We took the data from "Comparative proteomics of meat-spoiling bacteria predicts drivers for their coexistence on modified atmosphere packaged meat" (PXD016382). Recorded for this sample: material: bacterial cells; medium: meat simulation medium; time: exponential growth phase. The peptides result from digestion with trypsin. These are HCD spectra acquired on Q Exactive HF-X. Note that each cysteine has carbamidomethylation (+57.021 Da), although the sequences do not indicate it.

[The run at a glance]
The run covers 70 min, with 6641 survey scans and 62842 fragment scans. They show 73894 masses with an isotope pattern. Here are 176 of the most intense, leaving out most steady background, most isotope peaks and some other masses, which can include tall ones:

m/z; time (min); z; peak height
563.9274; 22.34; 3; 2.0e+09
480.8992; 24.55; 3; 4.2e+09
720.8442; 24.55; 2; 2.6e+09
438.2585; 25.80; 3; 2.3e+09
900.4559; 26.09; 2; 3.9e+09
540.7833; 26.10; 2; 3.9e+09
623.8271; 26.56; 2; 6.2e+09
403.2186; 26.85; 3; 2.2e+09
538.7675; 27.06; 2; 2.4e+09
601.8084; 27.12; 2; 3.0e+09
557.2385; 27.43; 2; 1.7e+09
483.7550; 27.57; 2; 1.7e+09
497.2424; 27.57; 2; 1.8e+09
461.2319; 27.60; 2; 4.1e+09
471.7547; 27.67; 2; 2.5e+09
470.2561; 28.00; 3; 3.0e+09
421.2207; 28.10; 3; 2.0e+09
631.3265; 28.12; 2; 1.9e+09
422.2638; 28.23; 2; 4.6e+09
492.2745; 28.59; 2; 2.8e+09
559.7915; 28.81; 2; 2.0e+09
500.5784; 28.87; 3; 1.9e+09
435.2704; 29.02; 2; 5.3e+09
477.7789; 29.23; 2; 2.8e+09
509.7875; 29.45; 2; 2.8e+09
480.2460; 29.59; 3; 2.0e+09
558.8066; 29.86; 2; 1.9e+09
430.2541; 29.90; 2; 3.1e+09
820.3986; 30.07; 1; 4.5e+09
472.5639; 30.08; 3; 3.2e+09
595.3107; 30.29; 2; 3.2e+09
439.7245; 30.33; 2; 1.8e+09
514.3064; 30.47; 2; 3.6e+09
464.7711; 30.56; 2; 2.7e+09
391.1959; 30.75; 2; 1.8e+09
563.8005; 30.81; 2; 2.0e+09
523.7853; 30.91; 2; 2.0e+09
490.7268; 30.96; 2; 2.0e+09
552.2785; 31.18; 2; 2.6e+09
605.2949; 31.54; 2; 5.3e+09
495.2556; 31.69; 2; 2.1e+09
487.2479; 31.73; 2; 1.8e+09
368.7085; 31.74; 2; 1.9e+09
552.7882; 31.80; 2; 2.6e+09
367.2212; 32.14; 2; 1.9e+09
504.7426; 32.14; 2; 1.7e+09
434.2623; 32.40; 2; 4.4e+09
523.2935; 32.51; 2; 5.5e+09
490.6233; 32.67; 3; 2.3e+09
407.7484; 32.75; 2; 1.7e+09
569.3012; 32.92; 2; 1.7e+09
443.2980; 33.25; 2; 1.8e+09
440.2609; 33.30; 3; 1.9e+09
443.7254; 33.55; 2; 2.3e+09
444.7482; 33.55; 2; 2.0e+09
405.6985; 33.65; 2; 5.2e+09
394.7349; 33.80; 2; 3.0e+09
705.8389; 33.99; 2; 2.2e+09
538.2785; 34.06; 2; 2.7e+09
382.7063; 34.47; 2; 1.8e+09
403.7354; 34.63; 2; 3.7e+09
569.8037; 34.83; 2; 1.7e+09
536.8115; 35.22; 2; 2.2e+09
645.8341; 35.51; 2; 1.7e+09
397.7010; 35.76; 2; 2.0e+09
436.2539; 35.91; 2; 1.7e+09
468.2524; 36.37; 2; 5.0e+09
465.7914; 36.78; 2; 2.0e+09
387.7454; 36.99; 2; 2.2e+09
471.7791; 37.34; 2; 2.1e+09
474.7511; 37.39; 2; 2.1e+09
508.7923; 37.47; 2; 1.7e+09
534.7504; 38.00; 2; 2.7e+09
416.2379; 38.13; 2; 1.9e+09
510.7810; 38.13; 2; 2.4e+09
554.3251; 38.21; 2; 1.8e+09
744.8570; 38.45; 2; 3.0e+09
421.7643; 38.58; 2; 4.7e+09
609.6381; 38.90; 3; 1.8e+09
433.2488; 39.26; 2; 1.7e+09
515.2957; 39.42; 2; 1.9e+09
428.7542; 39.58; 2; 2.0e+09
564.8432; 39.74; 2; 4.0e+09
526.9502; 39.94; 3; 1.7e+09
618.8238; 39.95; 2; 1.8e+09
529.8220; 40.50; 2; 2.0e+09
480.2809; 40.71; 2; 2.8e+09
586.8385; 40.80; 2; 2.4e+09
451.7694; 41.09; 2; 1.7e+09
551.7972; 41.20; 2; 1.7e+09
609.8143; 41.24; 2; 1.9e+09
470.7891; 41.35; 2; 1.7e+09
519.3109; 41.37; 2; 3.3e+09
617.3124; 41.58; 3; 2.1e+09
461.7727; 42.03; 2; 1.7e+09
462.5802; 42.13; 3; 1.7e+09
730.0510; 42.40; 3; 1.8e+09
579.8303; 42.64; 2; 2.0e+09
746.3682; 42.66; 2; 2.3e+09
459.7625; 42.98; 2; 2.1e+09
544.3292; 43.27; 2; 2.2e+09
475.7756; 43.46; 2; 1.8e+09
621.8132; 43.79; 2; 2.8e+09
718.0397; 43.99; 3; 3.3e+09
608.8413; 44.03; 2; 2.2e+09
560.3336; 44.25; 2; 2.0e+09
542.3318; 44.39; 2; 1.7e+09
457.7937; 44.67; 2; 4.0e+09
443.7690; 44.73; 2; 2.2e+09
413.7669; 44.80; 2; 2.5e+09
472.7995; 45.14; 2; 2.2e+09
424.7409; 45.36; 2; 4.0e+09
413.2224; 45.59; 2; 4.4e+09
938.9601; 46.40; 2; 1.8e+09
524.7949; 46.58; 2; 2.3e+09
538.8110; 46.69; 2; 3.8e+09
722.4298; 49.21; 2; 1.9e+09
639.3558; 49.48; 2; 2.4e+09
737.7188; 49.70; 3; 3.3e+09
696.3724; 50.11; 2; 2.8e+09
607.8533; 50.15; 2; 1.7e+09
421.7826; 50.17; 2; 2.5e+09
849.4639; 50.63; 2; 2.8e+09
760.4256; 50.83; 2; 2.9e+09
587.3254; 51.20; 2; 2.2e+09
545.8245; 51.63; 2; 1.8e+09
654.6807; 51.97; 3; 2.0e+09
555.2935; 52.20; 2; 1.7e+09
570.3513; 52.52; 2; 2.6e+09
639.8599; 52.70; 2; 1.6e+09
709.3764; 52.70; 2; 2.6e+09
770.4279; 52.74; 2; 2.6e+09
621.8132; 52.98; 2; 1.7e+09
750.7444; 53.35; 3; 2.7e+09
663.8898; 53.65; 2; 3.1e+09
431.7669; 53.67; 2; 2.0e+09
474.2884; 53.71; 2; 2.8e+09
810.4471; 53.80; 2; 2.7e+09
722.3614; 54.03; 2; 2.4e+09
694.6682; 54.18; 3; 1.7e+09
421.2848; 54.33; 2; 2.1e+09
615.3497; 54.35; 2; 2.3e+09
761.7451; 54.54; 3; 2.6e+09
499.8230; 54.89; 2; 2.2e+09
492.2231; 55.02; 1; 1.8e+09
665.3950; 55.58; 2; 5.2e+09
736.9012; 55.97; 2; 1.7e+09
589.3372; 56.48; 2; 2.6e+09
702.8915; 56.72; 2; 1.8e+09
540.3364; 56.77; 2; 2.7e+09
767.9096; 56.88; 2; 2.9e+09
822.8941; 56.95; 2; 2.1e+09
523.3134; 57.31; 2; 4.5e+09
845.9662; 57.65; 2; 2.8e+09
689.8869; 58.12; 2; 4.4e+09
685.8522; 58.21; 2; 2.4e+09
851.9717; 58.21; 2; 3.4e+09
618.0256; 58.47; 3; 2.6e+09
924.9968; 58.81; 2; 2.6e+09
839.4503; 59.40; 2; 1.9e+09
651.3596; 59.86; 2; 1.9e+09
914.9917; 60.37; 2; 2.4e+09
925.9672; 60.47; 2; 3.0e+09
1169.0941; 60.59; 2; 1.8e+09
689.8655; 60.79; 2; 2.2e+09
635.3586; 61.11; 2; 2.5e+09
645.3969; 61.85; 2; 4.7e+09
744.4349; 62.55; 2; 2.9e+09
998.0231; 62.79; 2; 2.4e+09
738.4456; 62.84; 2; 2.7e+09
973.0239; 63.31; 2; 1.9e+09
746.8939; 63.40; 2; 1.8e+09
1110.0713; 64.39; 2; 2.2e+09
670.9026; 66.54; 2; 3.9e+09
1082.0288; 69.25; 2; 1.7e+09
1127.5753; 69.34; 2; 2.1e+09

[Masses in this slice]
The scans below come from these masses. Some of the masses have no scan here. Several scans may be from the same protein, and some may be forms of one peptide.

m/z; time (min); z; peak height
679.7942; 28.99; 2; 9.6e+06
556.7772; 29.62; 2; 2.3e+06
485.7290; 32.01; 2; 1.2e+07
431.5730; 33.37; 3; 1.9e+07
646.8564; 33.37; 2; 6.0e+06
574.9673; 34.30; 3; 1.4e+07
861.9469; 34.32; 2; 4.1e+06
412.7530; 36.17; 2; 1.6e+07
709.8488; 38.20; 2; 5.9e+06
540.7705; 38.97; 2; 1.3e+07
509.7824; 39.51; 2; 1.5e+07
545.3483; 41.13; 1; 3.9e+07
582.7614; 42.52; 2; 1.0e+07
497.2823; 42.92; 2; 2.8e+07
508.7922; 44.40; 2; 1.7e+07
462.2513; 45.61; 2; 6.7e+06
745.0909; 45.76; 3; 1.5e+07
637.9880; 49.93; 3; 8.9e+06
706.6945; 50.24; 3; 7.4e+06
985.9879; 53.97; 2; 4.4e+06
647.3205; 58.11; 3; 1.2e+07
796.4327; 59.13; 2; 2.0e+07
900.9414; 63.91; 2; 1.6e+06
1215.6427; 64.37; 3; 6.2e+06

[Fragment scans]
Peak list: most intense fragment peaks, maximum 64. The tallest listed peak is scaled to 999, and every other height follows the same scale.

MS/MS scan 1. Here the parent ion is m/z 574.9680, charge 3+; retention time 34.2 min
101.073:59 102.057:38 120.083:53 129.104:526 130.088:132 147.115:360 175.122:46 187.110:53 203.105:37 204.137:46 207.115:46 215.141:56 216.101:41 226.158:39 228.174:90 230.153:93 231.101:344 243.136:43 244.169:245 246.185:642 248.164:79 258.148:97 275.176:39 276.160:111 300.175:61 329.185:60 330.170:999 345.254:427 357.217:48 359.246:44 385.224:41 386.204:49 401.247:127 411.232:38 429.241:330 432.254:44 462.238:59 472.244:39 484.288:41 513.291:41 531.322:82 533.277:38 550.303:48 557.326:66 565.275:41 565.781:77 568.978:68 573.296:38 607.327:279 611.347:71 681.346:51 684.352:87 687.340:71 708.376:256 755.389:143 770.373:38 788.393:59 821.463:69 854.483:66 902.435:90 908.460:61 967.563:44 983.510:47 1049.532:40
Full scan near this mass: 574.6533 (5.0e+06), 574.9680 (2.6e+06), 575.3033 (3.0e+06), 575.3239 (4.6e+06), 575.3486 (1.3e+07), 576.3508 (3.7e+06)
Interpretation: KVEDTNTNLTGFQQK (0.99)
Source protein: Peptidoglycan hydrolase (RAK27_04775, A0AAW9K3L9)
Interpreted peaks: 129.10 = y1-H2O, 147.12 = y1, 607.33 = y5, 708.38 = y6, 130.09 = y1-NH3, 258.15 = y2-NH3, 228.17 = b2, 902.44 = b8, 687.34 = b6, 821.46 = y7, 329.19 = int(TNL), 101.07 = immonium Q, 788.39 = b7, 120.08 = immonium F, 386.20 = y3-NH3, 357.22 = b3, 550.30 = y4, 385.22 = y3-H2O, 472.24 = b4, 275.18 = y2, 573.30 = b5, 102.06 = immonium E, 770.37 = b7-H2O, 533.28 = y4-NH3, 411.23 = y7^2
Looks chimeric with: IRQDNGALDKYSITK [z=3] - 248.16 = y2, 611.35 = y5, 684.35 = b6, 755.39 = b7, 967.56 = y8, 983.51 = b9

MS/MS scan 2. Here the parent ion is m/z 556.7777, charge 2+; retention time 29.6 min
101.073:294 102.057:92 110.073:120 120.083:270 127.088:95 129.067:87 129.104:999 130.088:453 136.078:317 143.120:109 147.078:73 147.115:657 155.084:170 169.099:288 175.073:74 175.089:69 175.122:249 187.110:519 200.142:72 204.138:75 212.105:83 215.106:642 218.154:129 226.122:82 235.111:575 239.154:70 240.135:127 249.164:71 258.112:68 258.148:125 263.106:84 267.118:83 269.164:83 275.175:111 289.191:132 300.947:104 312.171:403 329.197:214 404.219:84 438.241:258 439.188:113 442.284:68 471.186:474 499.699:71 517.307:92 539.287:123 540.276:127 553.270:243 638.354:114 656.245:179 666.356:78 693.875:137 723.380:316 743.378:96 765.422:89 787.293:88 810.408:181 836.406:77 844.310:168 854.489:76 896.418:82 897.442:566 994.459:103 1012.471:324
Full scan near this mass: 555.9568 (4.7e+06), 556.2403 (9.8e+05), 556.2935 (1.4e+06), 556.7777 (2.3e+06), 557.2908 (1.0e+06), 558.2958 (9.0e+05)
Interpretation: VDSSGIDYQK isolated at M+1 (0.99)
Source protein: DNA translocase FtsK (RAK27_15675, A0AAW9K661)
Interpreted peaks: 129.10 = y1-H2O, 147.12 = y1, 215.11 = b2, 897.44 = y8, 187.11 = a2, 130.09 = y1-NH3, 1012.47 = y9, 136.08 = immonium Y, 723.38 = y6, 101.07 = immonium Q, 438.24 = y3, 553.27 = y4, 810.41 = y7, 258.15 = y2-NH3, 275.18 = y2, 994.46 = y9-H2O, 666.36 = y5

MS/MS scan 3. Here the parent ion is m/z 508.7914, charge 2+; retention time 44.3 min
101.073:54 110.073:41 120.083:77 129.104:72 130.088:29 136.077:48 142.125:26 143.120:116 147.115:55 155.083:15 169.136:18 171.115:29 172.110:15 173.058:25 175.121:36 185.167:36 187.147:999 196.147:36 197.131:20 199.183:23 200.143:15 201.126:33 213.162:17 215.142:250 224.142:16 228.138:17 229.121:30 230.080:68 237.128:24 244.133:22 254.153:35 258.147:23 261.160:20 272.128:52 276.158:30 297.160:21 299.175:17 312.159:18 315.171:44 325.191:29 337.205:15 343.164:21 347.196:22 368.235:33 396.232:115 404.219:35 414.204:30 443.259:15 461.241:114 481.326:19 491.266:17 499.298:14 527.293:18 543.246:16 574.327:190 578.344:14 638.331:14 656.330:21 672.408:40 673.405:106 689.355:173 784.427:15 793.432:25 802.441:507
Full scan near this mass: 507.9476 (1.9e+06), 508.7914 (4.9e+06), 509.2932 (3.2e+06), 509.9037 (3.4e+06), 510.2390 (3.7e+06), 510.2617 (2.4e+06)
Interpretation: TILDIGGAEK (0.99)
Source protein: DNA translocase FtsK (RAK27_15675, A0AAW9K661)
Interpreted peaks: 187.15 = a2, 802.44 = y8, 215.14 = b2, 574.33 = y6, 689.36 = y7, 143.12 = int(IG-CO), 461.24 = y5, 129.10 = y1-H2O, 147.12 = y1, 404.22 = y4, 201.13 = int(LD-CO), 276.16 = y2, 229.12 = int(LD), 171.12 = int(IG), 130.09 = y1-NH3, 258.15 = y2-H2O, 347.20 = y3, 343.16 = int(DIGG), 197.13 = b2-H2O, 299.18 = int(IGGA), 228.14 = int(IGG), 443.26 = b4, 784.43 = y8-H2O

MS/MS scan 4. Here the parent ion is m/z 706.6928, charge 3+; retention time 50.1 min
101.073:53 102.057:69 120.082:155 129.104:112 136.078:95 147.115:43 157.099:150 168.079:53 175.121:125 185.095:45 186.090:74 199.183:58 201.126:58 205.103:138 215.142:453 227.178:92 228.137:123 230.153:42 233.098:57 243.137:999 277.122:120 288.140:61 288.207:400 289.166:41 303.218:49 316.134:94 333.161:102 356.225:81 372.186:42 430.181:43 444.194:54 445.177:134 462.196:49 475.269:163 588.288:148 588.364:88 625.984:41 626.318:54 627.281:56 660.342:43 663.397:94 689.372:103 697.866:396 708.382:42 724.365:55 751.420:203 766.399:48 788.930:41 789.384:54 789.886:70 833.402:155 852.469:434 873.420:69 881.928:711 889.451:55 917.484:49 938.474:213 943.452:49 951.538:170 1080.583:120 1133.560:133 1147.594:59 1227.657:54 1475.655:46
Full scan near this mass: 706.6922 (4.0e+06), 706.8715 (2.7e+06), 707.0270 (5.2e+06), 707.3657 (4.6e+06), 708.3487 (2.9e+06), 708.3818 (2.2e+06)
Interpretation: IELPSMNSISEKEEQDLR (0.99)
Source protein: DNA translocase FtsK (RAK27_15675, A0AAW9K661)
Interpreted peaks: 243.14 = b2, 881.93 = y15^2, 215.14 = a2, 288.21 = y2, 938.47 = y16^2, 833.40 = y14^2, 157.10 = int(PS-CO), 588.29 = y15^3, 1133.56 = y9, 175.12 = y1, 356.23 = b3, 789.89 = y13^2, 102.06 = immonium E, 873.42 = y15-NH3^2, 201.13 = int(SI), 724.37 = y12^2, 626.32 = y16^3+i, 789.38 = y6, 101.07 = immonium Q, 917.48 = y7, 185.10 = int(PS), 660.34 = y5, 430.18 = int(PSMN), 625.98 = y16^3
Looks chimeric with: QGFEVTYLSVNR [z=2] - 186.09 = b2, 289.17 = y2, 333.16 = b3, 475.27 = y4, 751.42 = y6, 852.47 = y7, 951.54 = y8, 1080.58 = y9, 1227.66 = y10

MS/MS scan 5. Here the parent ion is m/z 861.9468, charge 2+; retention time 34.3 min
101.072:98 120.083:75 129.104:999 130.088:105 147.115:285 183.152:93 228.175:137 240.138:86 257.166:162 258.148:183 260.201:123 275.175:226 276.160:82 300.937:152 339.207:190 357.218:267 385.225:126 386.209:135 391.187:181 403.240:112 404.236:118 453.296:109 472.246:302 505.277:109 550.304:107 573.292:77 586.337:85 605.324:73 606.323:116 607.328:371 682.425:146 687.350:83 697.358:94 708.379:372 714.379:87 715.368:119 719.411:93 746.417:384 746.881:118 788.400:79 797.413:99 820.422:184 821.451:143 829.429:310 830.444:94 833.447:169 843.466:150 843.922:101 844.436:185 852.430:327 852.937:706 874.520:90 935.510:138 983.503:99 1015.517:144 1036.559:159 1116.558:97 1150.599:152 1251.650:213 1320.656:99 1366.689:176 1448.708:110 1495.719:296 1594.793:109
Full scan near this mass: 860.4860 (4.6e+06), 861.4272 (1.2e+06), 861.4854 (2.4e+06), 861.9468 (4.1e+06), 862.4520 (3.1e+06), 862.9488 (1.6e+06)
The same neutral mass as scan 1, in a different charge state and at about the same time. The peaks in common include scan 1's b4, b5, y1, y2, y4, y5, y6 and y7.
Interpretation: KVEDTNTNLTGFQQK (0.99)
Source protein: Peptidoglycan hydrolase (RAK27_04775, A0AAW9K3L9)
Interpreted peaks: 129.10 = y1-H2O, 852.94 = prec-H2O^2, 708.38 = y6, 607.33 = y5, 472.25 = b4, 1495.72 = y13, 147.12 = y1, 357.22 = b3, 275.18 = y2, 1251.65 = y11, 339.21 = b3-H2O, 258.15 = y2-NH3, 1366.69 = y12, 257.17 = y2-H2O, 1036.56 = y9, 1150.60 = y10, 1015.52 = b9, 821.45 = y7, 935.51 = y8, 228.18 = b2, 386.21 = y3-NH3, 385.23 = y3-H2O, 403.24 = y3, 1448.71 = b13, 1594.79 = y14, 550.30 = y4, 130.09 = y1-NH3, 1320.66 = b12, 101.07 = immonium Q, 1116.56 = b10, 573.29 = b5, 120.08 = immonium F

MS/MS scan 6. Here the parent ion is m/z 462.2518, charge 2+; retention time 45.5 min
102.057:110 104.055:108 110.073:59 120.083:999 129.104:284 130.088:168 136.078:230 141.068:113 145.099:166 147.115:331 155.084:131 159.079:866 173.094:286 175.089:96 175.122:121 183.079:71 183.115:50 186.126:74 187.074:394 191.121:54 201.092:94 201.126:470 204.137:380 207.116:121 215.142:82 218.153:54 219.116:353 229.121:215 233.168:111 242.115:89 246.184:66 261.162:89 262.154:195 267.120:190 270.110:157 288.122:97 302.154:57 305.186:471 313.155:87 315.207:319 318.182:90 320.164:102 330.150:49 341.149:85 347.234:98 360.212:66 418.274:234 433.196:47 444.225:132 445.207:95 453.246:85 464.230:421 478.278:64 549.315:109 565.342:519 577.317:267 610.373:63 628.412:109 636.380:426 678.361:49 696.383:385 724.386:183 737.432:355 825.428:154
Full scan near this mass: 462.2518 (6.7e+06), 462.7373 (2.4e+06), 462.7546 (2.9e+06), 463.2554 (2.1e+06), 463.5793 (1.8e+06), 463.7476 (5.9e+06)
Interpretation: DATAFLTGK (0.99)
Source protein: Peptidoglycan hydrolase (RAK27_04775, A0AAW9K3L9)
Interpreted peaks: 120.08 = immonium F, 159.08 = a2, 565.34 = y5, 305.19 = y3, 201.13 = y4-NH3^2, 636.38 = y6, 187.07 = b2, 204.14 = y2, 737.43 = y7, 219.12 = int(AF), 147.12 = y1, 173.09 = int(AT), 129.10 = y1-H2O, 418.27 = y4, 130.09 = y1-NH3, 145.10 = int(AT-CO), 270.11 = b3-H2O, 155.08 = int(AT-H2O), 233.17 = int(FL-CO), 320.16 = int(TAF), 288.12 = b3, 261.16 = int(FL), 453.25 = prec-H2O^2, 341.15 = b4-H2O, 215.14 = int(LT), 186.13 = y2-H2O, 360.21 = y7-H2O^2, 302.15 = int(TAF-H2O), 191.12 = int(AF-CO)

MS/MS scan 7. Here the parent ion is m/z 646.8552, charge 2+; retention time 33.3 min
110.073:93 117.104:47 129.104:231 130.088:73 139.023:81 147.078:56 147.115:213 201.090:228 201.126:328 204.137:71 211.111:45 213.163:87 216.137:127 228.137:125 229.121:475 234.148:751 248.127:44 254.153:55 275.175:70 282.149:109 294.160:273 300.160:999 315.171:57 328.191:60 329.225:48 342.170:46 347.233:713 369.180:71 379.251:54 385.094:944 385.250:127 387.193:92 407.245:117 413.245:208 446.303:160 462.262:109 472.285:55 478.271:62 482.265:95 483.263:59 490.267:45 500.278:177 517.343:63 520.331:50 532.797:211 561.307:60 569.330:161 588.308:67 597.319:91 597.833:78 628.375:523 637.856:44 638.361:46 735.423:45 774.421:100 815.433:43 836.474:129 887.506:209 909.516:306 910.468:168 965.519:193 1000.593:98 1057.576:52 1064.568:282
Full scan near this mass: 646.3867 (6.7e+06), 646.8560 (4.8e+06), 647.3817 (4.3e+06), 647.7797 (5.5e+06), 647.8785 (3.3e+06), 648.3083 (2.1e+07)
Interpretation: VEVETTRPFSK (0.99)
Source protein: Peptidoglycan hydrolase (RAK27_04775, A0AAW9K3L9)
Interpreted peaks: 234.15 = y2, 229.12 = b2, 201.13 = a2, 129.10 = y1-H2O, 147.12 = y1, 532.80 = y9^2, 965.52 = y8, 836.47 = y7, 216.14 = y2-H2O, 597.32 = y10^2, 130.09 = y1-NH3, 588.31 = y10-H2O^2, 478.27 = y4, 328.19 = b3, 483.26 = y8^2, 735.42 = y6, 211.11 = b2-H2O, 815.43 = b7
Looks chimeric with: VGHIINVASQAGK [z=2] - 204.14 = y2, 275.18 = y3, 294.16 = b3, 407.25 = b4, 490.27 = y5, 520.33 = b5, 561.31 = y6, 774.42 = y8, 887.51 = y9, 1000.59 = y10

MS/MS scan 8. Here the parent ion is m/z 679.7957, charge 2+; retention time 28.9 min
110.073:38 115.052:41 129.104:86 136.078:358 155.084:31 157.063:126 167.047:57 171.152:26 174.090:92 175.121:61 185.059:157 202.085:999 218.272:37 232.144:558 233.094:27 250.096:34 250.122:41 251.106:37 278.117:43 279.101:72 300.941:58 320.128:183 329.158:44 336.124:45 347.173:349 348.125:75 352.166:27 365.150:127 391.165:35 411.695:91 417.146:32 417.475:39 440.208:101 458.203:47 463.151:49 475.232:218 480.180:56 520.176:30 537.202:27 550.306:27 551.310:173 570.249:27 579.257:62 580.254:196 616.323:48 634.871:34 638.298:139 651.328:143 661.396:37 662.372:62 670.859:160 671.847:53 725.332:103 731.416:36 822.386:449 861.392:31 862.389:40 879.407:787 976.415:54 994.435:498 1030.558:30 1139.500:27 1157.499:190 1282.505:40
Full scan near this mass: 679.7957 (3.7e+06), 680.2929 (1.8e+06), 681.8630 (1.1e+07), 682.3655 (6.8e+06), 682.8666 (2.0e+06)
Interpretation: SNYDGPSYQN(+0.98)GR (0.99)
Source protein: DNA translocase FtsK (RAK27_15675, A0AAW9K661)
Interpreted peaks: 202.09 = b2, 879.41 = y8, 232.14 = y2, 994.44 = y9, 822.39 = y7, 136.08 = immonium Y, 347.17 = y3, 475.23 = y4, 1157.50 = y10, 185.06 = b2-NH3, 638.30 = y5, 365.15 = b3, 725.33 = y6, 440.21 = y8^2, 174.09 = a2, 411.70 = y7^2, 348.13 = b3-NH3, 279.10 = int(YD), 579.26 = y10^2, 175.12 = y1, 480.18 = b4, 463.15 = b4-NH3, 458.20 = y4-NH3, 336.12 = int(YDG), 278.12 = int(NY), 250.12 = int(NY-CO), 862.39 = y8-NH3, 251.11 = int(SY), 861.39 = y8-H2O, 155.08 = int(GP), 520.18 = b5-NH3, 1139.50 = y10-H2O, 233.09 = int(SY-H2O), 570.25 = y10-H2O^2, 537.20 = b5

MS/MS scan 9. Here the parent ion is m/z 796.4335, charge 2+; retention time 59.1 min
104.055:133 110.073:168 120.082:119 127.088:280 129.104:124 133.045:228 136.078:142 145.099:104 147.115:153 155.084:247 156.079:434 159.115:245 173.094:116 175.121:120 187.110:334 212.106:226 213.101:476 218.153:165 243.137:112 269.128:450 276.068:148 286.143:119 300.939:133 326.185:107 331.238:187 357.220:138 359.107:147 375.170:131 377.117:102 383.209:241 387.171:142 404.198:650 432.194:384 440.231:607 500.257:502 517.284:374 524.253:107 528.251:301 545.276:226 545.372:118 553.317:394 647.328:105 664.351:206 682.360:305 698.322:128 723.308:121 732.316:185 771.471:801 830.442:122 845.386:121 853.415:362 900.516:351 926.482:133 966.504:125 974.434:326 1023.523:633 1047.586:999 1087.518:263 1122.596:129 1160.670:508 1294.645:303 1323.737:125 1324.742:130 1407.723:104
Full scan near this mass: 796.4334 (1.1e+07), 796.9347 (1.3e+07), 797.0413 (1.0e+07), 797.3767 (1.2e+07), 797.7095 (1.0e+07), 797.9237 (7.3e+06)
Interpretation: GPNYLFEPETLLAK (0.99)
Source protein: DNA translocase FtsK (RAK27_15675, A0AAW9K661)
Interpreted peaks: 1047.59 = y9, 771.47 = y7, 404.20 = a4, 1160.67 = y10, 269.13 = b3, 432.19 = b4, 517.28 = a5, 900.52 = y8, 528.25 = b5-NH3, 127.09 = a2, 155.08 = b2, 545.28 = b5, 331.24 = y3, 218.15 = y2, 147.12 = y1, 136.08 = immonium Y, 375.17 = int(PNY), 1324.74 = y11+i, 1323.74 = y11, 129.10 = y1-H2O, 120.08 = immonium F, 545.37 = y5
Looks chimeric with: SVLGDVGITEVFSDR [z=2] - 175.12 = y1, 187.11 = b2, 357.22 = b4, 524.25 = y4, 853.42 = y7, 966.50 = y8, 1023.52 = y9, 1122.60 = y10, 1294.65 = y12, 1407.72 = y13

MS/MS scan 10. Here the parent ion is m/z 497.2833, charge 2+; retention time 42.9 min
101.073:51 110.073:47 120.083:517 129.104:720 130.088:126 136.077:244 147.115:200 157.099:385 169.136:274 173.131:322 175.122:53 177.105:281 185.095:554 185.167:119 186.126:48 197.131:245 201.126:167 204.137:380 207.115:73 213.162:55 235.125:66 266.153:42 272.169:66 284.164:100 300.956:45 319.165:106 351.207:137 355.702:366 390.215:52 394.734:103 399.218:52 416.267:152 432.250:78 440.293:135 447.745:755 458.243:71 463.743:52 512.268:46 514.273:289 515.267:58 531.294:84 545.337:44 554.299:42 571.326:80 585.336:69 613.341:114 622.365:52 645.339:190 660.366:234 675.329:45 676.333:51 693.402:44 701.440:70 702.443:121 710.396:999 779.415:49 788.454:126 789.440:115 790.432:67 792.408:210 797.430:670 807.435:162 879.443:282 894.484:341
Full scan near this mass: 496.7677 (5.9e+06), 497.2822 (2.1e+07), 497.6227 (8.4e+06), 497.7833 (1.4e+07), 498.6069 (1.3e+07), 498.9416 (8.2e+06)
Interpretation: VPSPVYGFK (0.95)
Source protein: DNA translocase FtsK (RAK27_15675, A0AAW9K661)
Interpreted peaks: 710.40 = y6, 447.75 = y8^2, 129.10 = y1-H2O, 797.43 = y7, 185.10 = int(PS), 120.08 = immonium F, 157.10 = int(PS-CO), 355.70 = y6^2, 894.48 = y8, 514.27 = y4, 169.14 = a2, 197.13 = b2, 136.08 = immonium Y, 147.12 = y1, 351.21 = y3, 130.09 = y1-NH3, 613.34 = y5, 284.16 = b3, 390.22 = y7-H2O^2, 399.22 = y7^2, 779.42 = y7-H2O, 266.15 = b3-H2O
Looks chimeric with: ISFNDGLAR [z=2] - 175.12 = y1, 201.13 = b2, 416.27 = y4, 531.29 = y5, 645.34 = y6, 792.41 = y7, 879.44 = y8

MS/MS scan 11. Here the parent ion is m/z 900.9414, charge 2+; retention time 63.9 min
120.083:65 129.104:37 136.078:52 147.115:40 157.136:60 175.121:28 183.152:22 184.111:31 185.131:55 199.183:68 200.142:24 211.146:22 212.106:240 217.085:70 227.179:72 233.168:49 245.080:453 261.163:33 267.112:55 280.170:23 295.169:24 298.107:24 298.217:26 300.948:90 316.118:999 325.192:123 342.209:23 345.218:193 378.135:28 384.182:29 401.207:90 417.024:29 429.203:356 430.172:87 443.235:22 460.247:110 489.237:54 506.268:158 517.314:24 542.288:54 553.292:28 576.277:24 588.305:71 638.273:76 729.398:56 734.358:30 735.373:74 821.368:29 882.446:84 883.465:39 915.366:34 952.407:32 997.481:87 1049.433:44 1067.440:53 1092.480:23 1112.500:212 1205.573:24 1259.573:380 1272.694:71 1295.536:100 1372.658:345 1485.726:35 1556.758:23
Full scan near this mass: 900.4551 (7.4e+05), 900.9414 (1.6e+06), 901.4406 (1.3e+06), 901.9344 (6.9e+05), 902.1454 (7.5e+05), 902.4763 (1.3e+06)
Interpretation: DEAILFDDFFQDPTK (0.90)
Source protein: Segregation and condensation protein A (scpA, A0AAW9K0R7)
Interpreted peaks: 316.12 = b3, 245.08 = b2, 1259.57 = y10, 429.20 = b4, 1372.66 = y11, 1112.50 = y9, 345.22 = y3, 460.25 = y4, 401.21 = a4, 997.48 = y8, 882.45 = y7, 735.37 = y6, 227.18 = int(IL), 588.31 = y5, 217.09 = a2, 199.18 = int(IL-CO), 120.08 = immonium F, 157.14 = int(AI-CO), 185.13 = int(AI), 542.29 = b5, 233.17 = int(LF-CO), 147.12 = y1, 129.10 = y1-H2O, 261.16 = int(LF), 378.14 = int(FDD), 298.22 = int(AIL), 298.11 = b3-H2O

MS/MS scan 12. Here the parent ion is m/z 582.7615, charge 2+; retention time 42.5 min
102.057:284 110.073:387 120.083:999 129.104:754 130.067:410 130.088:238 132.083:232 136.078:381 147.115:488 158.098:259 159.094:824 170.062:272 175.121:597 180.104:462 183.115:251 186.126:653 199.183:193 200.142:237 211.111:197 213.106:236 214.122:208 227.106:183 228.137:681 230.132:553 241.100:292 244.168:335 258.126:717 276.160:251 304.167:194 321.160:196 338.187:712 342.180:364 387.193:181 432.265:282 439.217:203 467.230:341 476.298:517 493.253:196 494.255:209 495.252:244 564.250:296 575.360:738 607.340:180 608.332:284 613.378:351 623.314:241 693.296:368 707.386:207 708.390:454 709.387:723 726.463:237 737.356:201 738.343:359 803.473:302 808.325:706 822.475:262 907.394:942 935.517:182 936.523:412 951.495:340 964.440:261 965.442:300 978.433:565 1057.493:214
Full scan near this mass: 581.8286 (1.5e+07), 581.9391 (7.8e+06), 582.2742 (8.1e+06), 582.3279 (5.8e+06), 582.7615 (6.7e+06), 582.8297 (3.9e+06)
Interpretation: WAVDEMEER (0.99)
Source protein: DNA translocase FtsK (RAK27_15675, A0AAW9K661)
Interpreted peaks: 907.39 = y7, 159.09 = immonium W, 258.13 = b2, 808.33 = y6, 175.12 = y1, 978.43 = y8, 230.13 = a2, 693.30 = y5, 564.25 = y4, 102.06 = immonium E, 304.17 = y2

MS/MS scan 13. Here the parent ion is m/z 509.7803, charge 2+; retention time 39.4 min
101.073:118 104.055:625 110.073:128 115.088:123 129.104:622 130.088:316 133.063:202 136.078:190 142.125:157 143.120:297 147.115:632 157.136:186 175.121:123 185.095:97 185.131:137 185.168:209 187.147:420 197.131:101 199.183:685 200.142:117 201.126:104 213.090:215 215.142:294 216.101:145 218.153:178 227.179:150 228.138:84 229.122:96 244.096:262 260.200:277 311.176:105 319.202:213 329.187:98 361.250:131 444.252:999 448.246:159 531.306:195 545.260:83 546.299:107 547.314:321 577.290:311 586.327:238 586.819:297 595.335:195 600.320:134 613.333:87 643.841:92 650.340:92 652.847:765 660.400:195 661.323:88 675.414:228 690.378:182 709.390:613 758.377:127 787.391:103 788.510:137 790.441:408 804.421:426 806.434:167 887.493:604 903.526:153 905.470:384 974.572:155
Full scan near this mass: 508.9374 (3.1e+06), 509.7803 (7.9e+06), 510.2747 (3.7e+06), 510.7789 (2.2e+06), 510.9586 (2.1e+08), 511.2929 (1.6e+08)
Interpretation: ITNLSDDLK (0.99)
Source protein: DNA translocase FtsK (RAK27_15675, A0AAW9K661)
Interpreted peaks: 147.12 = y1, 129.10 = y1-H2O, 804.42 = y7, 187.15 = a2, 905.47 = y8, 130.09 = y1-NH3, 577.29 = y5, 215.14 = b2, 260.20 = y2, 690.38 = y6, 311.18 = b3-H2O, 787.39 = y7-NH3, 197.13 = b2-H2O, 329.19 = b3

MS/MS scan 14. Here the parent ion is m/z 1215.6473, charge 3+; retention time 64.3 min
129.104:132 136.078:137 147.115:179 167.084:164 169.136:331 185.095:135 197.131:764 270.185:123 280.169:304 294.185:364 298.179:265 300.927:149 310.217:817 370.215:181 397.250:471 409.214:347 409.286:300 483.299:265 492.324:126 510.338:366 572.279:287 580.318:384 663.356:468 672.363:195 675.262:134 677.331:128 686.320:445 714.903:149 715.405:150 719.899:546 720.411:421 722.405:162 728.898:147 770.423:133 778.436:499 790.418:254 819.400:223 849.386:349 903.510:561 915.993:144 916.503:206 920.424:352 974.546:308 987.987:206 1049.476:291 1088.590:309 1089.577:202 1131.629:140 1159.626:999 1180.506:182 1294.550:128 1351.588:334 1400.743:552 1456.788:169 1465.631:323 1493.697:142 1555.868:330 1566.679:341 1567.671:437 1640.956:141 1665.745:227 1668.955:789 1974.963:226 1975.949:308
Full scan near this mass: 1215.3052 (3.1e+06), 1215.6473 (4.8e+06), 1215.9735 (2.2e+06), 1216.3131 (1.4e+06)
Interpretation: IDREYLIANAPSIVIPVIVTNGNMEAYNYDFK isolated at M+2 (0.99)
Source protein: PTS glucose transporter subunit IIA (RAK27_14305, A0AAW9JSN9)
Interpreted peaks: 1159.63 = b10, 310.22 = int(VIP), 1668.96 = b15, 197.13 = int(PV), 903.51 = b7, 719.90 = b13-H2O^2, 778.44 = b14^2, 397.25 = int(PSIV), 663.36 = b12-H2O^2, 686.32 = y5, 1567.67 = y13+i, 580.32 = b10^2, 510.34 = int(PSIVI), 294.19 = y2, 920.42 = y7, 849.39 = y6, 409.21 = y3, 1566.68 = y13, 1351.59 = y11, 169.14 = int(PV-CO), 1555.87 = b14, 1465.63 = y12, 1088.59 = b9, 974.55 = b8, 280.17 = int(PSI-H2O), 409.29 = int(VIPV), 1049.48 = y8, 572.28 = y4, 298.18 = int(PSI), 790.42 = b6, 1665.75 = y14, 1974.96 = y17, 987.99 = y17^2, 672.36 = b12^2, 1180.51 = y9, 370.22 = int(IANA), 147.12 = y1, 1456.79 = b13, 167.08 = int(PS-H2O), 728.90 = b13^2, 1640.96 = a15, 1131.63 = a10, 136.08 = immonium Y, 185.10 = int(PS), 129.10 = y1-H2O, 677.33 = b5, 1294.55 = y10

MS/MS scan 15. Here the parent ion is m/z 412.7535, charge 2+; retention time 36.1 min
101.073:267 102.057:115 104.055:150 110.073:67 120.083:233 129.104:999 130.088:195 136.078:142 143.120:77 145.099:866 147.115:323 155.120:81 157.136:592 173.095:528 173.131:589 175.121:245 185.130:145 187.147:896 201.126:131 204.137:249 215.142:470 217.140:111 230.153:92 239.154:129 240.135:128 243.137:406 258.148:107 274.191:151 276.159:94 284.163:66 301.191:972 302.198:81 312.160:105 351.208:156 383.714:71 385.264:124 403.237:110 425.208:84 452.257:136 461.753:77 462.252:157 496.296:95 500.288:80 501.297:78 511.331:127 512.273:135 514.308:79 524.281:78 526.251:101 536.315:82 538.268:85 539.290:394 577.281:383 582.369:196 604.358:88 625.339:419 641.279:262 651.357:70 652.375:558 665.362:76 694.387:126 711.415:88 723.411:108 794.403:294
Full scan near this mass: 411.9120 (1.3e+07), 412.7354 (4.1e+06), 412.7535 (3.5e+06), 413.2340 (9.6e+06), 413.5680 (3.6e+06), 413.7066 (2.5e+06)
Interpretation: IEAPIPGK (0.99)
Source protein: DNA translocase FtsK (RAK27_15675, A0AAW9K661)
Interpreted peaks: 129.10 = y1-H2O, 301.19 = y3, 215.14 = a2, 243.14 = b2, 147.12 = y1, 204.14 = y2, 582.37 = y6, 130.09 = y1-NH3, 511.33 = y5, 694.39 = y7-NH3, 102.06 = immonium E, 711.42 = y7, 284.16 = y3-NH3

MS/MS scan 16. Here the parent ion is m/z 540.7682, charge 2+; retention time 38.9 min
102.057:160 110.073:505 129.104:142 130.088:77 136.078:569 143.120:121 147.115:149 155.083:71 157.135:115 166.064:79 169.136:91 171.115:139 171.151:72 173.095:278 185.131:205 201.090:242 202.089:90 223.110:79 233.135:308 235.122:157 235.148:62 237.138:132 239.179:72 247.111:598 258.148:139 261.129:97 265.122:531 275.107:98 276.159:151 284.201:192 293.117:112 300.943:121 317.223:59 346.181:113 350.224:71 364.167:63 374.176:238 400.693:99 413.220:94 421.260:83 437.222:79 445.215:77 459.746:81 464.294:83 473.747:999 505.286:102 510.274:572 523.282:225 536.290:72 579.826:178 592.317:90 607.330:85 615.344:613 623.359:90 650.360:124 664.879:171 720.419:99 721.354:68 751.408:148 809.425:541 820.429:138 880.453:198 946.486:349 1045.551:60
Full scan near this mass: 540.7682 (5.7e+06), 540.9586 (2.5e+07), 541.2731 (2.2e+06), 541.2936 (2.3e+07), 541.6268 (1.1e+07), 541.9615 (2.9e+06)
Interpretation: AEETGEFGLK (0.90)
Source protein: DNA translocase FtsK (RAK27_15675, A0AAW9K661)
Interpreted peaks: 173.10 = a2, 201.09 = b2, 880.45 = y8, 102.06 = immonium E, 147.12 = y1, 751.41 = y7, 129.10 = y1-H2O, 650.36 = y6, 464.29 = y4, 130.09 = y1-NH3, 317.22 = y3
Looks chimeric with: EYVALVHGEIPHEK [z=3] - 276.16 = y2, 293.12 = b2, 413.22 = y3, 510.27 = y4, 623.36 = y5, 809.43 = y7, 946.49 = y8, 1045.55 = y9

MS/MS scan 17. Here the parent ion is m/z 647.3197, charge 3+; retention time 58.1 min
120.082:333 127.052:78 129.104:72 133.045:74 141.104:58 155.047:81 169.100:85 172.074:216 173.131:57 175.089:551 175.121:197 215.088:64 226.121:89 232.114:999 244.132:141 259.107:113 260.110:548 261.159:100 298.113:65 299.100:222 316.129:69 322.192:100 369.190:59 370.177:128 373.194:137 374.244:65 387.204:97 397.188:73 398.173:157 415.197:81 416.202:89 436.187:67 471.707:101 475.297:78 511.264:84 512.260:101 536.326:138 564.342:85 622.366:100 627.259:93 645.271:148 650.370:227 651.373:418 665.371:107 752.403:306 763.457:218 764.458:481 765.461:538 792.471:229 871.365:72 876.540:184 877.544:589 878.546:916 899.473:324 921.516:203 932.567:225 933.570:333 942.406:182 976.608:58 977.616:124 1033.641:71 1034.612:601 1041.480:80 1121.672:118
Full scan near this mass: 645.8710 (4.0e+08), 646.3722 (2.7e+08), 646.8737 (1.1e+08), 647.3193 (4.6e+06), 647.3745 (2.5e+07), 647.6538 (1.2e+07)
Interpretation: EGHYSAPEAVFSEFLTR (0.99)
Source protein: DNA translocase FtsK (RAK27_15675, A0AAW9K661)
Interpreted peaks: 120.08 = immonium F, 899.47 = y7, 752.40 = y6, 175.12 = y1, 942.41 = b9, 645.27 = b6, 536.33 = y4, 665.37 = y5, 471.71 = b9^2, 627.26 = b6-H2O, 1041.48 = b10, 871.37 = b8, 436.19 = b8^2
Looks chimeric with: GNSGVILSQIFR [z=2] - 172.07 = b2, 259.11 = b3, 316.13 = b4, 322.19 = y2, 415.20 = b5, 650.37 = y5, 763.46 = y6, 876.54 = y7

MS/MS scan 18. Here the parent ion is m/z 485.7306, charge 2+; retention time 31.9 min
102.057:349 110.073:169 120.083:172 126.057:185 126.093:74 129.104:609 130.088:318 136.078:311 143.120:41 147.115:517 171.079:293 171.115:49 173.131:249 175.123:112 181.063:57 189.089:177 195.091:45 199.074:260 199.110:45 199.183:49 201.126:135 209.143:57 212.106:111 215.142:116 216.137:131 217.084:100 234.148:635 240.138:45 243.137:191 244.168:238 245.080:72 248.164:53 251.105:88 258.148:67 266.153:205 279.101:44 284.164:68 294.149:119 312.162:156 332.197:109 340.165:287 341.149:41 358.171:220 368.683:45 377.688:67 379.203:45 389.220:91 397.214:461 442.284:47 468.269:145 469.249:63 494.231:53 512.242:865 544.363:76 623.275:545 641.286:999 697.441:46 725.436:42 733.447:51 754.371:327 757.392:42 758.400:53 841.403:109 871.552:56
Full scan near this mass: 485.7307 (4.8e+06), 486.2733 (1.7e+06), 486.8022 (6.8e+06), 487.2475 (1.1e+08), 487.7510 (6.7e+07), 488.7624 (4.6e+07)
Interpretation: ESLEDYSK (0.99)
Source protein: Peptidoglycan hydrolase (RAK27_04775, A0AAW9K3L9)
Interpreted peaks: 641.29 = y5, 512.24 = y4, 234.15 = y2, 129.10 = y1-H2O, 623.28 = y5-H2O, 147.12 = y1, 397.21 = y3, 102.06 = a1, 754.37 = y6, 130.09 = y1-NH3, 136.08 = immonium Y, 199.07 = b2-H2O, 173.13 = int(SL-CO), 243.14 = int(LE), 189.09 = a2, 312.16 = b3-H2O, 201.13 = int(SL), 216.14 = y2-H2O, 215.14 = int(LE-CO), 841.40 = y7, 217.08 = b2, 251.11 = int(YS), 245.08 = int(ED), 377.69 = y6^2, 494.23 = y4-H2O, 368.68 = y6-H2O^2, 379.20 = y3-H2O, 279.10 = int(DY)

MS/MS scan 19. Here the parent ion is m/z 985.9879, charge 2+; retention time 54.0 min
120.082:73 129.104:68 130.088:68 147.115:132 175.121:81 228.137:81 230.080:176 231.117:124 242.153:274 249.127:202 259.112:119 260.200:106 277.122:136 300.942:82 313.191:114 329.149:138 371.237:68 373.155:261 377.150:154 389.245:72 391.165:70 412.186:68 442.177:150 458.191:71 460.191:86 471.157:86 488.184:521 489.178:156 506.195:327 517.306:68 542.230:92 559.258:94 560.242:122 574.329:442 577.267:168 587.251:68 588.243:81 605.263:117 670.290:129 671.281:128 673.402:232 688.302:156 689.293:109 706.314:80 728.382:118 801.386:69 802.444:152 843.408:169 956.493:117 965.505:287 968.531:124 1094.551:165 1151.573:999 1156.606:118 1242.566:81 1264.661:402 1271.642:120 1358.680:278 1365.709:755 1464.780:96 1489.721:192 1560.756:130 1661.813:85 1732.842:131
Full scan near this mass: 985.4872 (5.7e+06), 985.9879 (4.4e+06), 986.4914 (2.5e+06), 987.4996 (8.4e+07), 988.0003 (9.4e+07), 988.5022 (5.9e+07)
Interpretation: unidentified

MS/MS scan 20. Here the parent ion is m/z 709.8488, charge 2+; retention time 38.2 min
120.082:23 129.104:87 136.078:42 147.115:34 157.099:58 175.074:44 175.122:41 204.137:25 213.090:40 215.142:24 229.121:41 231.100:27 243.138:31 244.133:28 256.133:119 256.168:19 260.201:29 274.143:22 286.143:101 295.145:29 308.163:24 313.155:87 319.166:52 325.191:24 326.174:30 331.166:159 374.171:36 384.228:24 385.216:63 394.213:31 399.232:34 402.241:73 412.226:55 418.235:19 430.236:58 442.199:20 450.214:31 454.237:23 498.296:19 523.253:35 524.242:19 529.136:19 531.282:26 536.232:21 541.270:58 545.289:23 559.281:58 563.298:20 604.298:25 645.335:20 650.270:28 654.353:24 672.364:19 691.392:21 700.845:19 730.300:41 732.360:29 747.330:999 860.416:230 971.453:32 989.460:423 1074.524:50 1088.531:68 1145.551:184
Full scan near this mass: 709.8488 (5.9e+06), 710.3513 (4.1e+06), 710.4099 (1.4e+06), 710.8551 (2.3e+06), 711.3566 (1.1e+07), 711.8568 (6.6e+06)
Interpretation: SSVGVEIPNCNSR (0.99)
Source protein: DNA translocase FtsK (RAK27_15675, A0AAW9K661)
Interpreted peaks: 747.33 = y6, 989.46 = y8, 860.42 = y7, 1145.55 = y10, 331.17 = b4, 256.13 = b3-H2O, 286.14 = int(GVE), 129.10 = int(VG-CO), 313.16 = b4-H2O, 402.24 = a5, 1088.53 = y9, 385.22 = int(VGVE), 157.10 = int(VG), 541.27 = b6-H2O, 559.28 = b6, 430.24 = b5, 412.23 = b5-H2O, 175.07 = b2, 730.30 = y6-NH3, 229.12 = int(VE), 175.12 = y1, 374.17 = y6^2, 399.23 = int(GVEI), 971.45 = y8-H2O, 243.14 = int(EI), 650.27 = y5, 244.13 = int(SVG), 531.28 = a6, 215.14 = int(EI-CO), 325.19 = int(IPN), 654.35 = b7-H2O, 454.24 = int(EIPN), 274.14 = b3, 536.23 = y4, 256.17 = int(VGV), 700.85 = prec-H2O^2, 672.36 = b7

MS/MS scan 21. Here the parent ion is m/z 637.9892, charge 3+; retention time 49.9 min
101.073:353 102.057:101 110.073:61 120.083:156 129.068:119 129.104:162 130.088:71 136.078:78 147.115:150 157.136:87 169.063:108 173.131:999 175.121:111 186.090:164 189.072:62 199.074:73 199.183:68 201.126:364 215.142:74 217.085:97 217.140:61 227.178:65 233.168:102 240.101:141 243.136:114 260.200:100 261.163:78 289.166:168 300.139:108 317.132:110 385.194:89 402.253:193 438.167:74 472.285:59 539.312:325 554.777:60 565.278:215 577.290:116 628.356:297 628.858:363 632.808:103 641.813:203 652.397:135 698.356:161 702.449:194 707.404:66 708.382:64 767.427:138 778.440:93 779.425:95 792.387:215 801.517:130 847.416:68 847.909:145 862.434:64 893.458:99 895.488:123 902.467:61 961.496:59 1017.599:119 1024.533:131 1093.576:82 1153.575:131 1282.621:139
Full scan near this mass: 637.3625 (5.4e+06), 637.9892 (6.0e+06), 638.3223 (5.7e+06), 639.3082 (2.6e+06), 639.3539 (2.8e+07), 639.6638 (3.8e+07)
Interpretation: SLQGMIEEEQDIHLNR (0.99)
Source protein: DNA translocase FtsK (RAK27_15675, A0AAW9K661)
Interpreted peaks: 173.13 = a2, 201.13 = b2, 101.07 = immonium Q, 539.31 = y4, 792.39 = y13^2, 641.81 = y10^2, 402.25 = y3, 289.17 = y2, 186.09 = int(QG), 698.36 = y11^2, 847.91 = y14-NH3^2, 1282.62 = y10, 767.43 = y6, 652.40 = y5, 1024.53 = y8, 1153.58 = y9, 895.49 = y7, 577.29 = y9^2, 243.14 = int(IE), 175.12 = y1, 317.13 = int(QGM), 632.81 = y10-H2O^2, 102.06 = immonium E, 215.14 = int(IE-CO), 847.42 = y14-H2O^2, 189.07 = int(GM), 110.07 = immonium H

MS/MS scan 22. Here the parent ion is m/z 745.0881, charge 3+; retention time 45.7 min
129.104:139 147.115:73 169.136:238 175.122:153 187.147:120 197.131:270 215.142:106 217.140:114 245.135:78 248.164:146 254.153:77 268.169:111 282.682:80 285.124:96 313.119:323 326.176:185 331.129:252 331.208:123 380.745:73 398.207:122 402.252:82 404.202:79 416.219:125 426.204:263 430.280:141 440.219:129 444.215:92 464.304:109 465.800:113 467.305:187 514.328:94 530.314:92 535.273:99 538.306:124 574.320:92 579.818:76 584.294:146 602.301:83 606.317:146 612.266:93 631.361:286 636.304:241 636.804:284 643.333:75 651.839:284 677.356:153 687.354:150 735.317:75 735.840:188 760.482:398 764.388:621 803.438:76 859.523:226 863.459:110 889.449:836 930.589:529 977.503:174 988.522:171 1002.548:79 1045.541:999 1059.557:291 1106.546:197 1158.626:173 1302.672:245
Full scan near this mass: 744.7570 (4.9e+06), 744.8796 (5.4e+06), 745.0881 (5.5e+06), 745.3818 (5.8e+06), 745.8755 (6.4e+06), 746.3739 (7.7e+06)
Interpretation: KAPVAPPVVAPVENVSAAATDTK isolated at M+1 (0.99)
Source protein: Peptidoglycan hydrolase (RAK27_04775, A0AAW9K3L9)
Interpreted peaks: 764.39 = y8, 930.59 = b10, 760.48 = b8, 651.84 = y13^2, 1302.67 = y13, 1106.55 = y11, 467.31 = b5, 326.18 = int(PVE), 977.50 = y10, 677.36 = y7, 687.35 = y14^2, 606.32 = y6, 248.16 = y2, 430.28 = b9^2, 129.10 = y1-H2O, 440.22 = int(PVEN), 331.21 = b7^2, 465.80 = b10^2, 268.17 = int(APV), 863.46 = y9, 514.33 = b11^2, 282.68 = b6^2, 380.75 = b8^2, 147.12 = y1

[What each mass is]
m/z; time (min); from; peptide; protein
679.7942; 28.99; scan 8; SNYDGPSYQN(+0.98)GR; DNA translocase FtsK (A0AAW9K661)
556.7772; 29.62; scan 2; VDSSGIDYQK isolated at M+1; DNA translocase FtsK (A0AAW9K661)
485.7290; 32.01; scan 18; ESLEDYSK; Peptidoglycan hydrolase (A0AAW9K3L9)
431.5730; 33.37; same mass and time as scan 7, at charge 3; VEVETTRPFSK; Peptidoglycan hydrolase (A0AAW9K3L9)
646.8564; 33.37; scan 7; VEVETTRPFSK; Peptidoglycan hydrolase (A0AAW9K3L9)
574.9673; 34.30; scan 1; KVEDTNTNLTGFQQK; Peptidoglycan hydrolase (A0AAW9K3L9)
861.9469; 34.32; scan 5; KVEDTNTNLTGFQQK; Peptidoglycan hydrolase (A0AAW9K3L9)
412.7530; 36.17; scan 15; IEAPIPGK; DNA translocase FtsK (A0AAW9K661)
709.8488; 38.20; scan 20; SSVGVEIPNCNSR; DNA translocase FtsK (A0AAW9K661)
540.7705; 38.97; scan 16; AEETGEFGLK; DNA translocase FtsK (A0AAW9K661)
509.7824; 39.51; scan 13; ITNLSDDLK; DNA translocase FtsK (A0AAW9K661)
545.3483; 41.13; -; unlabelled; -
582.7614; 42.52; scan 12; WAVDEMEER; DNA translocase FtsK (A0AAW9K661)
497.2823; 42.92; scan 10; VPSPVYGFK; DNA translocase FtsK (A0AAW9K661)
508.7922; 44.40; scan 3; TILDIGGAEK; DNA translocase FtsK (A0AAW9K661)
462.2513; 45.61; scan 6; DATAFLTGK; Peptidoglycan hydrolase (A0AAW9K3L9)
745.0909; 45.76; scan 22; KAPVAPPVVAPVENVSAAATDTK isolated at M+1; Peptidoglycan hydrolase (A0AAW9K3L9)
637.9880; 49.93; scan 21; SLQGMIEEEQDIHLNR; DNA translocase FtsK (A0AAW9K661)
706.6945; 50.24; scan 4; IELPSMNSISEKEEQDLR; DNA translocase FtsK (A0AAW9K661)
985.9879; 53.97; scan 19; unlabelled; -
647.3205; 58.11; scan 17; EGHYSAPEAVFSEFLTR; DNA translocase FtsK (A0AAW9K661)
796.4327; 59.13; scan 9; GPNYLFEPETLLAK; DNA translocase FtsK (A0AAW9K661)
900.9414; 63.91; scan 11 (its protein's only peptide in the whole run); DEAILFDDFFQDPTK; scpA (rests on one peptide)
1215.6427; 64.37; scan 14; IDREYLIANAPSIVIPVIVTNGNMEAYNYDFK isolated at M+2; PTS glucose transporter subunit IIA (A0AAW9JSN9)

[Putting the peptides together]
- Scans 1, 5, 6, 7, 18 and 22: 5 peptides of Peptidoglycan hydrolase (RAK27_04775, A0AAW9K3L9). These scans cover residues 138-148, 268-275, 301-309 and 393-430 of its 497 residues.
- Scans 2, 3, 4, 8, 9, 10, 12, 13, 15, 16, 17, 20 and 21: 13 peptides of DNA translocase FtsK (RAK27_15675, A0AAW9K661). These scans cover residues 2-13, 55-71, 133-141, 146-155, 258-273, 424-441, 511-519, 529-549, 660-668, 687-696, 772-781 and 822-835 of its 911 residues.